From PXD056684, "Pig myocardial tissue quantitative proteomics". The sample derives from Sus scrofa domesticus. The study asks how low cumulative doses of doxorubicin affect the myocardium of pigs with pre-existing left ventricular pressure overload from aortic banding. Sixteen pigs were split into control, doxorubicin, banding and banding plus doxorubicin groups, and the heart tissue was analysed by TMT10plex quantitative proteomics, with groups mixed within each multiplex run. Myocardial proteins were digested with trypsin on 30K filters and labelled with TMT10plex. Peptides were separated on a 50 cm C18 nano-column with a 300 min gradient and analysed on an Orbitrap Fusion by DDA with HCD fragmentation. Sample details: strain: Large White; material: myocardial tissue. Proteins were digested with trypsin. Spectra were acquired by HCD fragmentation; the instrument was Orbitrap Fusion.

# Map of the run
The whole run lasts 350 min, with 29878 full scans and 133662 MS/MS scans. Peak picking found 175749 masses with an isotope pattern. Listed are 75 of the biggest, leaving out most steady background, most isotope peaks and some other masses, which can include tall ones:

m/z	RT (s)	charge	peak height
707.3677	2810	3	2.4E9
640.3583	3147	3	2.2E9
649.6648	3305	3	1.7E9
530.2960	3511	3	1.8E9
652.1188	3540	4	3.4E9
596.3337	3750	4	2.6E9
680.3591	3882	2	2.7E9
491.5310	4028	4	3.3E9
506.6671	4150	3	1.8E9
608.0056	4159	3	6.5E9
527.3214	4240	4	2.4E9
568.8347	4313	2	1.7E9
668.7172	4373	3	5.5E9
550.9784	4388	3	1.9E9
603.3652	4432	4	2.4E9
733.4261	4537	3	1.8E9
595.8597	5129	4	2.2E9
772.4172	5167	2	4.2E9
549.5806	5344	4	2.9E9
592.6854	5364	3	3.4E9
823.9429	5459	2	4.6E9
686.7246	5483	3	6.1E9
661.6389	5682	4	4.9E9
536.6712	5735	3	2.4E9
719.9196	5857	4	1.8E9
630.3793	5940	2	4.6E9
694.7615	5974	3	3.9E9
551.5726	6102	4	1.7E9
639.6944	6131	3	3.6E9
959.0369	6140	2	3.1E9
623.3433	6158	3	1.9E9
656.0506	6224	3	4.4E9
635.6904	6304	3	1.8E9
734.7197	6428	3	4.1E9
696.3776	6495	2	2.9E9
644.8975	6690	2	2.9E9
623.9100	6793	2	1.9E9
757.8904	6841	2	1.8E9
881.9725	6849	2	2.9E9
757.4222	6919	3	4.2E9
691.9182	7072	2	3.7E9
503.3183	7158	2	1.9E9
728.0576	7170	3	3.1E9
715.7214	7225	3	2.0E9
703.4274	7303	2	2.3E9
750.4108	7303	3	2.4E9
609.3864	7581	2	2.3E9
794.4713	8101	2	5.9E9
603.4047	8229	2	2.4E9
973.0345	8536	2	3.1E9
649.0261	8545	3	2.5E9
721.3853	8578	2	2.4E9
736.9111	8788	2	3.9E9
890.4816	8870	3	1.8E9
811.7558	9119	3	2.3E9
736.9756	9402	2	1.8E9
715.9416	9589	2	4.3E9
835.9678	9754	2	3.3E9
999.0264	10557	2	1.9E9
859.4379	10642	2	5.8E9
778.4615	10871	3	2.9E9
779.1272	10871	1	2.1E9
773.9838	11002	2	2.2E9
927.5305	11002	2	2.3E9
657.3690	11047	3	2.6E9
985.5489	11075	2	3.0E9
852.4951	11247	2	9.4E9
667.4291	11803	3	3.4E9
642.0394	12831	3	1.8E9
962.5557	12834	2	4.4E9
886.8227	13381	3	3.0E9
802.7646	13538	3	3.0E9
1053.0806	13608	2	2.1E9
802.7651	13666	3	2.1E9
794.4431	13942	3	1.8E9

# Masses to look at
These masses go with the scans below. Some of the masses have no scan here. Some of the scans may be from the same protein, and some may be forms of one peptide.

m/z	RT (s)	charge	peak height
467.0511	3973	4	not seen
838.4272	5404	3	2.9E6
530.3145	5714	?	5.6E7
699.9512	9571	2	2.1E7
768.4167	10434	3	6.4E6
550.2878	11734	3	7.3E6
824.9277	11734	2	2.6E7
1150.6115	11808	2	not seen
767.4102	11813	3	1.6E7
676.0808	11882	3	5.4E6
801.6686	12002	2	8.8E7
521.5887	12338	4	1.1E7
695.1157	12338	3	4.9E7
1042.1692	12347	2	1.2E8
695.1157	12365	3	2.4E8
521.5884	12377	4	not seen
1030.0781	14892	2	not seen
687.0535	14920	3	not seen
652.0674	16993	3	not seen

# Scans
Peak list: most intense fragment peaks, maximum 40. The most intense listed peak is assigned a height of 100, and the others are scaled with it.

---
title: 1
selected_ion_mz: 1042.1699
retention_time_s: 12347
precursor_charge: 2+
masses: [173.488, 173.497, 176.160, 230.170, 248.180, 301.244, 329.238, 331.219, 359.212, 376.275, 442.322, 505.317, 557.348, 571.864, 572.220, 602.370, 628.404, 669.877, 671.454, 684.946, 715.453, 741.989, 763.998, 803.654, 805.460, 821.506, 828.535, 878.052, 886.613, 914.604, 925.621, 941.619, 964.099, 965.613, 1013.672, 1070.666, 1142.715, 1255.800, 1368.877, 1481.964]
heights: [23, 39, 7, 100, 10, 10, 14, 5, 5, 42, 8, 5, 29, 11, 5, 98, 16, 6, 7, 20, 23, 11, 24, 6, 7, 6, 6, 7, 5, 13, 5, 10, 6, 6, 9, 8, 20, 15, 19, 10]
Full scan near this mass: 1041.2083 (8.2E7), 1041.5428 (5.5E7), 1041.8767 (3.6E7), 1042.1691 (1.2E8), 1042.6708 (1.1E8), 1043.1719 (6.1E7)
Likeliest peptide: (tmt)-VLDK(tmt)VELLLPEK(tmt) (prob. 0.99)
Protein: Mitochondrial pyruvate carrier (MPC2, A0A8D0Z006)
Assignments: intact tag 230.170, a1 301.244, b1 329.238, y1 376.275, b2 442.322, y2 505.317, b3 557.348, b6++ 571.864, y3 602.370, b7++ 628.404, b8++ 684.946, y4 715.453, y9++ 763.998, y10++ 821.506, y5 828.535, y11++ 878.052, a4 886.613, b4 914.604, y6 941.619, b5 1013.672, y7 1070.666, b6 1142.715, b7 1255.800, b8 1368.877, b9 1481.964

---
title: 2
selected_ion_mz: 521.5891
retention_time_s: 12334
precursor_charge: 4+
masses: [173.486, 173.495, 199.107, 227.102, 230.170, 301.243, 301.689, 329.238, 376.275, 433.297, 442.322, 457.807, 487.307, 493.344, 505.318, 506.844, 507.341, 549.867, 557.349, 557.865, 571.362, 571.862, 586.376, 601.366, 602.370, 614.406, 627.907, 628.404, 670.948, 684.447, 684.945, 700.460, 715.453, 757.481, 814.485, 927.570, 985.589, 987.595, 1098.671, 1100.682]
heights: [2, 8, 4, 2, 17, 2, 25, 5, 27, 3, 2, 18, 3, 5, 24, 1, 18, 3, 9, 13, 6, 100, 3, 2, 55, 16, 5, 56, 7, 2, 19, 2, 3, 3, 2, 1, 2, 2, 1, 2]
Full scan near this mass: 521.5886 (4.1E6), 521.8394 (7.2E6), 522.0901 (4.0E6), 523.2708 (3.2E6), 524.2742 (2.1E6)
Same neutral mass as scan 1, at another charge and at about the same time. Recurring here: scan 1's b3, b6++, b7++, b8++, y1, y2, y3 and y4.
Likeliest peptide: (tmt)-VLDK(tmt)VELLLPEK(tmt) (prob. 0.99)
Protein: Mitochondrial pyruvate carrier (MPC2, A0A8D0Z006)
Assignments: int(PE-CO) 199.107, int(PE) 227.102, intact tag 230.170, a1 301.243, y3++ 301.689, b1 329.238, y1 376.275, b2 442.322, b4++ 457.807, y2-H2O 487.307, y2 505.318, b5++ 507.341, b3 557.349, b6++ 571.862, int(LDK(tmt)) 586.376, y3 602.370, b7++ 628.404, b8++ 684.945, y4 715.453

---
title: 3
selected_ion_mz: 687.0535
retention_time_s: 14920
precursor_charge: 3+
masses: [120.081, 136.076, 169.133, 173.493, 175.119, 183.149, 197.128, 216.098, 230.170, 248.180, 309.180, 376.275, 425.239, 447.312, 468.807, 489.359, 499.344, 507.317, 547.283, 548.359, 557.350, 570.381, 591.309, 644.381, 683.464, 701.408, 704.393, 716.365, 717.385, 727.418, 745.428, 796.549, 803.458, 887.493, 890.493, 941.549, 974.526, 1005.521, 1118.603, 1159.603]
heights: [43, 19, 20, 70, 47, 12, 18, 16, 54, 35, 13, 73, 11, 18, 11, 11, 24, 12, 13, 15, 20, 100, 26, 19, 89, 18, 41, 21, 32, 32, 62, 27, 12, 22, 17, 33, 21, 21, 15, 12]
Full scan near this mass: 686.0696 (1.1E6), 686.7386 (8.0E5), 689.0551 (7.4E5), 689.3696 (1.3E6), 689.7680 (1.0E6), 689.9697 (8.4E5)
Likeliest peptide: (tmt)-VLDSTPVLDSVLSESLR (prob. 0.99)
Protein: Prostacyclin synthase (A0A4X1UHI7)
Assignments: y1 175.119, intact tag 230.170, int(PVLD) 425.239, b3 557.350, y5 591.309, b4 644.381, y6 704.393, b5-H2O 727.418, b5 745.428, y7 803.458, y8 890.493, b7 941.549, y9 1005.521, y10 1118.603
Likely co-fragmented peptide: (tmt)-GLVAIITGGASGLGLATAER (3+, m/z 686.07): b3 499.344, y5 547.283, b4 570.381, b5 683.464, y7 717.385, b6 796.549, y9 887.493, y10 974.526, y13 1159.603

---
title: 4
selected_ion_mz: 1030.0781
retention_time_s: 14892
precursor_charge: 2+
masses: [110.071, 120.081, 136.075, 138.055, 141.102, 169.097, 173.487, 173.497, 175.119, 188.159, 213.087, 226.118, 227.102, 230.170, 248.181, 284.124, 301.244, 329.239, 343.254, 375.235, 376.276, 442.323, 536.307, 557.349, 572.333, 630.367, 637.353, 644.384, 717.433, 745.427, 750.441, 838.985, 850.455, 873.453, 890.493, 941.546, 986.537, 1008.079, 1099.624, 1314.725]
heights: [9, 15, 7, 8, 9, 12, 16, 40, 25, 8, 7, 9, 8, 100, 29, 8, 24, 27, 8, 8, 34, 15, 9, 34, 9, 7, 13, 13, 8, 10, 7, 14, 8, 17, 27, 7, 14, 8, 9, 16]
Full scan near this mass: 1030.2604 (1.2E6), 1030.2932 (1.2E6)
The same neutral mass as scan 3, in a different charge state and at about the same time. Shared peaks include that scan's b3, b4, b5, b7, y1 and y8.
Likeliest peptide: (tmt)-VLDSTPVLDSVLSESLR (prob. 0.99)
Protein: Prostacyclin synthase (A0A4X1UHI7)
Assignments: y1 175.119, intact tag 230.170, a1 301.244, b1 329.239, y3 375.235, b2 442.323, b3 557.349, b4 644.384, a5 717.433, b5 745.427, y8 890.493, b7 941.546, y12 1314.725

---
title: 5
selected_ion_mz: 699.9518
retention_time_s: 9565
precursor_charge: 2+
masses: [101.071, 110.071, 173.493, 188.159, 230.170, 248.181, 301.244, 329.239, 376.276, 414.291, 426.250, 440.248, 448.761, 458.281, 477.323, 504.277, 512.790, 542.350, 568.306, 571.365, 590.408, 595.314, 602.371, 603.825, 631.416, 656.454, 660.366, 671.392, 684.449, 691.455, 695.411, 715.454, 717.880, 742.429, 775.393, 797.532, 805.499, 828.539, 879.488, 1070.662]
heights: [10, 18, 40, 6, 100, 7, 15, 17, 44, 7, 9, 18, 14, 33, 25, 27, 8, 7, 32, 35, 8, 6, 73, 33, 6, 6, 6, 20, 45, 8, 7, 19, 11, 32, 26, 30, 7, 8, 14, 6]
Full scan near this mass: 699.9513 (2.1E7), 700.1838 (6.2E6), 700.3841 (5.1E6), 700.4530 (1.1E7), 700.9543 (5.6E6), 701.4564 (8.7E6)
Against scan 1, this peptide measures about 684.44 Da lighter. Shared peaks include that scan's b1, y1, y3, y4, y5 and y7. Moved by the same mass: scan 1's b6 to 458.281 (b2 here), b7 to 571.365 (b3 here), b8 to 684.449 (b4 here), b9 to 797.532 (b5 here).
Likeliest peptide: (tmt)-VELLLPEK(tmt) (prob. 0.90)
Protein: Mitochondrial pyruvate carrier (MPC2, A0A8D0Z006)
Assignments: intact tag 230.170, a1 301.244, b1 329.239, y1 376.276, b2 458.281, b3 571.365, y3 602.371, a4 656.454, b4 684.449, y4 715.454, b5 797.532, y5 828.539, y7 1070.662
Likely co-fragmented peptide: (tmt)-ALQEAHQQALDDLQAEEDK(tmt)VNTLTK(tmt) (5+, m/z 699.98): b2 414.291, y2 477.323, b3 542.350, y3 590.408, b4 671.392, y4 691.455, b5 742.429, y5 805.499, b6 879.488

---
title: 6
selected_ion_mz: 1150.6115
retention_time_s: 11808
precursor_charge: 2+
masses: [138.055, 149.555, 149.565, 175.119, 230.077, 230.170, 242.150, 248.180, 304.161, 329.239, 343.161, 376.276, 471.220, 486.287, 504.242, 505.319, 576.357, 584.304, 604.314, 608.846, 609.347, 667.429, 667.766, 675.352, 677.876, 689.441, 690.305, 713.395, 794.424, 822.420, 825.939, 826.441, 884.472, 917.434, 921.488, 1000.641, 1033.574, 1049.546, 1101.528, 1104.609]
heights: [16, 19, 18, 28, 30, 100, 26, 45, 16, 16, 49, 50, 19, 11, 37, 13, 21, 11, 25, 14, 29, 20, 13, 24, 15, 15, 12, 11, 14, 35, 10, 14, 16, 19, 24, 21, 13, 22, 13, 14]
Likeliest peptide: (tmt)-STGEAFVQFASQEIAEK(tmt) (prob. 0.99)
Protein: Heterogeneous nuclear ribonucleoprotein H1 (HNRNPH1, A0A8D1Y762)
Assignments: intact tag 230.170, y1 376.276, y2 505.319, y3 576.357, b4 604.314, b5 675.352, y4 689.441, a6 794.424, b6 822.420, b7 921.488, y7 1033.574, b8 1049.546, y8 1104.609

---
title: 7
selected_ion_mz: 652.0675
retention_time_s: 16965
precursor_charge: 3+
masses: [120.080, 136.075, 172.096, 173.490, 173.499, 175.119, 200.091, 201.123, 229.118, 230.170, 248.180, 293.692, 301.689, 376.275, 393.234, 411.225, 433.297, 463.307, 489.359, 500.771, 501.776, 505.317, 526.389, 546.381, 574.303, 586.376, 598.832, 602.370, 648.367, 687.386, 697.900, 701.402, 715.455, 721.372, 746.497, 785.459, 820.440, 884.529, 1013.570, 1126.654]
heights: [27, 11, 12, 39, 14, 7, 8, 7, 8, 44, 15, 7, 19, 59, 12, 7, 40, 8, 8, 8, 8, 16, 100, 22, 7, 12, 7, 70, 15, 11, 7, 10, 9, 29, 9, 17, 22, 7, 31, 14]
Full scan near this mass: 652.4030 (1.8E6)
Against scan 1, the neutral mass is about 129.14 Da lighter. Shared peaks include that scan's y1, y2, y3 and y4. Moved by the same mass: that scan's b4 to 785.459, b5 to 884.529, b6 to 1013.570, b7 to 1126.654.
Likeliest peptide: (tmt)-VLDK(succ)VELLLPEK(tmt) (prob. 0.90)
Protein: Mitochondrial pyruvate carrier (MPC2, A0A8D0Z006)
Assignments: intact tag 230.170, y3++ 301.689, y1 376.275, b4++ 393.234, y2 505.317, y3 602.370, y4 715.455, b4 785.459, b5 884.529, b6 1013.570, b7 1126.654

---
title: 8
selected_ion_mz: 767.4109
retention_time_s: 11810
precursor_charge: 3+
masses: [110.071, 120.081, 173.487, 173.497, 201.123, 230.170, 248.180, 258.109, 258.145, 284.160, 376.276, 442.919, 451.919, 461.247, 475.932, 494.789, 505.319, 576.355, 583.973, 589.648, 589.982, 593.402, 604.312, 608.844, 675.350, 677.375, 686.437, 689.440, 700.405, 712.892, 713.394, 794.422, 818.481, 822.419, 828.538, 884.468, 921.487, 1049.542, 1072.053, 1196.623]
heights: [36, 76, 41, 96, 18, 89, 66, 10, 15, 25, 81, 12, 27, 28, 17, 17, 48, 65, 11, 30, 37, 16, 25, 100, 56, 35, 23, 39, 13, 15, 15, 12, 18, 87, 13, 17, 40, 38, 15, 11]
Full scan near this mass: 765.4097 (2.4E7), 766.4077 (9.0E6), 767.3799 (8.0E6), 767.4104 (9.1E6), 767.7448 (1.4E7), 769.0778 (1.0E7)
Same neutral mass as scan 6, in a different charge state and at about the same time. Shared peaks include scan 6's b5, b6, b7, b8, y1, y2, y3 and y4.
Likeliest peptide: (tmt)-STGEAFVQFASQEIAEK(tmt) (prob. 0.99)
Protein: Heterogeneous nuclear ribonucleoprotein H1 (HNRNPH1, A0A8D1Y762)
Assignments: immonium F 120.081, intact tag 230.170, int(QE) 258.109, y1 376.276, y2 505.319, y3 576.355, b4 604.312, b5 675.350, y4 689.440, a6 794.422, y5 818.481, b6 822.419, b7 921.487, b8 1049.542, b9 1196.623

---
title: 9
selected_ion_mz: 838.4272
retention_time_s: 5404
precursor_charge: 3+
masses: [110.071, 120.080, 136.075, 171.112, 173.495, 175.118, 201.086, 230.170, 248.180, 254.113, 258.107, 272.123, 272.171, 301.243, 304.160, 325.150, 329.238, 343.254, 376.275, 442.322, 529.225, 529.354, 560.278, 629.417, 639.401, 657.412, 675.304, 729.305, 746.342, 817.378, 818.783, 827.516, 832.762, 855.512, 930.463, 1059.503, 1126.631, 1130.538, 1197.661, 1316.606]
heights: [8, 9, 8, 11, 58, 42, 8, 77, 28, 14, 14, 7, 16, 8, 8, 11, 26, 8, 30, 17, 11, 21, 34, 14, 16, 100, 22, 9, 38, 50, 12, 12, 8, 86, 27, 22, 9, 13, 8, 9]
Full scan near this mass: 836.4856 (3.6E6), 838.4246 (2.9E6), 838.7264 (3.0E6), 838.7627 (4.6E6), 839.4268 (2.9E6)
Likeliest peptide: (tmt)-VLSQPTPSSAGEAELAADQQER (prob. 0.99)
Protein: Hsp70-binding protein 1 (A0A8D1TBQ2)
Assignments: y1 175.118, int(EA) 201.086, intact tag 230.170, int(PSS-H2O) 254.113, int(QE) 258.107, int(PSS) 272.123, a1 301.243, y2 304.160, b1 329.238, b2 442.322, int(PSSAGE) 529.225, b3 529.354, y4 560.278, a4 629.417, b4-H2O 639.401, b4 657.412, y5 675.304, y6 746.342, y7 817.378, a6 827.516, b6 855.512, y8 930.463, y9 1059.503, b9 1126.631, y10 1130.538, b10 1197.661, y12 1316.606

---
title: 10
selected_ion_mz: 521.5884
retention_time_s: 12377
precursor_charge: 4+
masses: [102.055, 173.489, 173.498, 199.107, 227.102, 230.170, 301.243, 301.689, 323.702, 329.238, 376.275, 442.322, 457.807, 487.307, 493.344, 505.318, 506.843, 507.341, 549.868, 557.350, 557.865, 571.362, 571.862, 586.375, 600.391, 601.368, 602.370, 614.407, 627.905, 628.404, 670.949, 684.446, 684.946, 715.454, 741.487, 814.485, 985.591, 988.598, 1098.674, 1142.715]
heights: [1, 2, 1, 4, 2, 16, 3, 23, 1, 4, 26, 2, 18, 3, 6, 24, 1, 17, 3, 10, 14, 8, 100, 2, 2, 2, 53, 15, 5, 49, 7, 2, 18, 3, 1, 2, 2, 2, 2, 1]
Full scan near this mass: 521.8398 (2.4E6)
Same neutral mass as scan 1, in a different charge state. Shared peaks include scan 1's b6, b6++, b7++, b8++, y1, y2, y3 and y4.
Likeliest peptide: (tmt)-VLDK(tmt)VELLLPEK(tmt) (prob. 0.99)
Protein: Mitochondrial pyruvate carrier (MPC2, A0A8D0Z006)
Assignments: immonium E 102.055, int(PE-CO) 199.107, int(PE) 227.102, intact tag 230.170, a1 301.243, y3++ 301.689, b1 329.238, y1 376.275, b2 442.322, b4++ 457.807, y2-H2O 487.307, y2 505.318, b5++ 507.341, b3 557.350, b6++ 571.862, int(LDK(tmt)) 586.375, y3 602.370, b7++ 628.404, b8++ 684.946, y4 715.454, b9++ 741.487, b6 1142.715

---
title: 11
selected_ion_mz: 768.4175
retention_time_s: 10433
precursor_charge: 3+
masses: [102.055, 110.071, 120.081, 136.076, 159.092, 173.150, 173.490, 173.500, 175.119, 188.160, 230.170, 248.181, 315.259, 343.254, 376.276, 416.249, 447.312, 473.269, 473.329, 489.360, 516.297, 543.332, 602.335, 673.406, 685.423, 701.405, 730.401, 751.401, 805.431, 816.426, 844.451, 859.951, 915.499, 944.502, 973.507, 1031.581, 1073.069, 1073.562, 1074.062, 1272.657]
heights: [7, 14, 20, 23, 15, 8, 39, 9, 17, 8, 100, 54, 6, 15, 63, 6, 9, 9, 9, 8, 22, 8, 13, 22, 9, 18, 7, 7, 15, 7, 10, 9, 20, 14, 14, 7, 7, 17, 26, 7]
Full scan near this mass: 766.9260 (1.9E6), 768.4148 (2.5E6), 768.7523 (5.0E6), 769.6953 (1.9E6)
Likeliest peptide: (tmt)-WGLVC(cam)AGLADMARPAEK(tmt) (prob. 0.90)
Protein: Mitochondrial pyruvate carrier (MPC2, A0A8D0Z006)
Assignments: immonium E 102.055, immonium W 159.092, intact tag 230.170, y1 376.276, b1 416.249, b2 473.269, y7++ 516.297, y4 673.406, b4 685.423, y16++ 944.502, b7 973.507, y7 1031.581, b10 1272.657

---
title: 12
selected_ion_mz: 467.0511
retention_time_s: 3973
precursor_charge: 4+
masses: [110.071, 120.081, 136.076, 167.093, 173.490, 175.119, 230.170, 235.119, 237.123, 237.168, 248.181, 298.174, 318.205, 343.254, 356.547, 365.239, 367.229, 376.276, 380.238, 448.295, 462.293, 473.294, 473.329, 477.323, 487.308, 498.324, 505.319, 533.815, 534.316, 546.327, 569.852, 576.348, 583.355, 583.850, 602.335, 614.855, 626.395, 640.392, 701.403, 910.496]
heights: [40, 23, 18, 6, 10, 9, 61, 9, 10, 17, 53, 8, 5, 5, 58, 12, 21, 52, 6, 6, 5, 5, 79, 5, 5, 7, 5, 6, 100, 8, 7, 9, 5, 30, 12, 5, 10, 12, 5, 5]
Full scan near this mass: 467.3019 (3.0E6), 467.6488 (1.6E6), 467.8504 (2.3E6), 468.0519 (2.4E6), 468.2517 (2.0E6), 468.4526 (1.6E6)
Likeliest peptide: (tmt)-HVEK(tmt)DVLIPK(tmt) (prob. 0.99)
Protein: COX assembly mitochondrial protein (CMC1, A0A4X1UIA0)
Assignments: immonium H 110.071, intact tag 230.170, y2++ 237.168, b3++ 298.174, b4+++ 318.205, b5+++ 356.547, b1 367.229, y1 376.276, int(K(tmt)D) 473.294, y2 473.329, int(EK(tmt)) 487.308, b5++ 534.316, b6++ 583.850, int(EK(tmt)D) 602.335, b7++ 640.392, int(VEK(tmt)D) 701.403

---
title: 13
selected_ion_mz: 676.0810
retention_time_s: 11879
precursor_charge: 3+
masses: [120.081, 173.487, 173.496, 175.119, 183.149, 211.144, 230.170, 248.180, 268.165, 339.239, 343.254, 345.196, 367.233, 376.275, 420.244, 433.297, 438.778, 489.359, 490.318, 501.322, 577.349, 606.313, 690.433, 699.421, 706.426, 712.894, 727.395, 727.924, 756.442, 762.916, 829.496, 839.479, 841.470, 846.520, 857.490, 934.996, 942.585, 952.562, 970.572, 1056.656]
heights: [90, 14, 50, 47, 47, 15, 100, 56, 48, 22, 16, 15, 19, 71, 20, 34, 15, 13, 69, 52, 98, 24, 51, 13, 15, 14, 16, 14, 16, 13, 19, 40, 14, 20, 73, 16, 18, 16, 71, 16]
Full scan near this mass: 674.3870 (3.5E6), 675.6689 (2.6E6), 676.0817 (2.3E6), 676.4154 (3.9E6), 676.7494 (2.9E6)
Likeliest peptide: (tmt)-GLTPTGTLPLGVLSGGK(tmt) (prob. 0.99)
Protein: Serine/threonine-protein phosphatase (PPP3CC, A0A8D1XGZ6)
Assignments: int(LP-CO) 183.149, int(LP) 211.144, intact tag 230.170, int(PLG) 268.165, int(PLGV) 367.233, y1 376.275, y2 433.297, y3 490.318, b3 501.322, y4 577.349, y5 690.433, b5 699.421, y13-NH3++ 706.426, b6 756.442, y7-NH3 829.496, b7-H2O 839.479, y7 846.520, b7 857.490, y8-NH3 942.585, b8-H2O 952.562, b8 970.572, y9 1056.656

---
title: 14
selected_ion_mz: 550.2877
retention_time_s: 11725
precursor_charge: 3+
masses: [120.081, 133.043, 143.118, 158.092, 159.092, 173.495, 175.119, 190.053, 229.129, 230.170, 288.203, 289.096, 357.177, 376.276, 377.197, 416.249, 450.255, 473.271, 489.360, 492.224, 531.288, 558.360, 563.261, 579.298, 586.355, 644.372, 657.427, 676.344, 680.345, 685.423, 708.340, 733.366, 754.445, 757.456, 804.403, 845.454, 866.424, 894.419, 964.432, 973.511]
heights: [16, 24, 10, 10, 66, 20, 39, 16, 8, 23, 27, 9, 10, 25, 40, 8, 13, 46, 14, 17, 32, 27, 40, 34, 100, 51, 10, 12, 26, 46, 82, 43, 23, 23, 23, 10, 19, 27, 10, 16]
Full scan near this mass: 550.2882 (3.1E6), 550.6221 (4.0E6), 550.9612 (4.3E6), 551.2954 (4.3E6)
Relative to scan 11, this peptide measures about 654.39 Da lighter. Shared peaks include that scan's b1, b2, b4 and b7. Shifted by that mass: scan 11's y7 to 377.197 (y3 here).
Likeliest peptide: (tmt)-WGLVC(cam)AGLADMAR (prob. 0.99)
Protein: Mitochondrial pyruvate carrier (MPC2, A0A8D0Z006)
Assignments: immonium C(cam) 133.043, y1-NH3 158.092, immonium W 159.092, y1 175.119, y2-NH3 229.129, intact tag 230.170, int(C(cam)AG) 289.096, int(GLAD) 357.177, y3 377.197, b1 416.249, b2 473.271, y4 492.224, a3 558.360, y5 563.261, b3 586.355, a4 657.427, y6 676.344, b4 685.423, y7 733.366, y8 804.403, b5 845.454, y9 964.432, b7 973.511

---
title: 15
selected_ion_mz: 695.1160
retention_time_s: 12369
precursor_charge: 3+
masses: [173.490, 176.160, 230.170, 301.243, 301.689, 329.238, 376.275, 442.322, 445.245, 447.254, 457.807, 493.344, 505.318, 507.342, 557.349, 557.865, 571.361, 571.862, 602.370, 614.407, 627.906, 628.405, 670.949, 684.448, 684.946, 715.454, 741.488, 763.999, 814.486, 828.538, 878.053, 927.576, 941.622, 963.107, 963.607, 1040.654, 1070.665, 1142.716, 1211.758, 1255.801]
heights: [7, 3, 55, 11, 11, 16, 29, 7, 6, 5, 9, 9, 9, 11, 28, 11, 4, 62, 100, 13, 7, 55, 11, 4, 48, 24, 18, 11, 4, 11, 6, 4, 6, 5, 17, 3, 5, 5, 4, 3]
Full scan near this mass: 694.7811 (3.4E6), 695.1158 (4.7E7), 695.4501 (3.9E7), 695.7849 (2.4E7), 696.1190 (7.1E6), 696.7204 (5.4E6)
Same neutral mass as scan 1, at another charge and at about the same time. Shared peaks include that scan's y2, y3, y4, y5, y6, y7, y9++ and y11++.
Likeliest peptide: (tmt)-VLDK(tmt)VELLLPEK(tmt) (prob. 0.99)
Protein: Mitochondrial pyruvate carrier (MPC2, A0A8D0Z006)
Assignments: intact tag 230.170, a1 301.243, y3++ 301.689, b1 329.238, y1 376.275, b2 442.322, b4++ 457.807, y2 505.318, b5++ 507.342, b3 557.349, b6++ 571.862, y3 602.370, b7++ 628.405, b8++ 684.946, y4 715.454, b9++ 741.488, y9++ 763.999, y5 828.538, y11++ 878.053, y6 941.622, y7 1070.665, b6 1142.716, b7 1255.801

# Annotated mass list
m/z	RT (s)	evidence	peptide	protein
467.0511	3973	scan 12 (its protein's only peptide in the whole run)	(tmt)-HVEK(tmt)DVLIPK(tmt)	CMC1 (rests on one peptide)
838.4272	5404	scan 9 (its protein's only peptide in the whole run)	(tmt)-VLSQPTPSSAGEAELAADQQER	Hsp70-binding protein 1 (A0A8D1TBQ2) (rests on one peptide)
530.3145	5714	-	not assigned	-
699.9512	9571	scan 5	(tmt)-VELLLPEK(tmt)	MPC2
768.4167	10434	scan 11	(tmt)-WGLVC(cam)AGLADMARPAEK(tmt)	MPC2
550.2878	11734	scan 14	(tmt)-WGLVC(cam)AGLADMAR	MPC2
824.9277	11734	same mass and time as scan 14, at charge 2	(tmt)-WGLVC(cam)AGLADMAR	MPC2
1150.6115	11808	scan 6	(tmt)-STGEAFVQFASQEIAEK(tmt)	HNRNPH1
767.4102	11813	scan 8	(tmt)-STGEAFVQFASQEIAEK(tmt)	HNRNPH1
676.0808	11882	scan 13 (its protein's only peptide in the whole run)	(tmt)-GLTPTGTLPLGVLSGGK(tmt)	PPP3CC (rests on one peptide)
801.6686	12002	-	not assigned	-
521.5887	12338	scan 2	(tmt)-VLDK(tmt)VELLLPEK(tmt)	MPC2
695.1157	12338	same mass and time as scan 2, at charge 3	(tmt)-VLDK(tmt)VELLLPEK(tmt)	MPC2
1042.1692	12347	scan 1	(tmt)-VLDK(tmt)VELLLPEK(tmt)	MPC2
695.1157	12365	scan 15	(tmt)-VLDK(tmt)VELLLPEK(tmt)	MPC2
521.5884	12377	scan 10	(tmt)-VLDK(tmt)VELLLPEK(tmt)	MPC2
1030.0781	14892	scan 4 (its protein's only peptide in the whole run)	(tmt)-VLDSTPVLDSVLSESLR	Prostacyclin synthase (A0A4X1UHI7) (rests on one peptide)
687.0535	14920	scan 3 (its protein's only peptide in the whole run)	(tmt)-VLDSTPVLDSVLSESLR	Prostacyclin synthase (A0A4X1UHI7) (rests on one peptide)
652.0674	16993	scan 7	(tmt)-VLDK(succ)VELLLPEK(tmt)	MPC2

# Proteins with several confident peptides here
- Scans 1, 2, 5, 7, 10, 11, 14 and 15: 4 peptides of Mitochondrial pyruvate carrier (MPC2, A0A8D0Z006). These scans cover residues 16-27 and 50-66 of its 154 residues.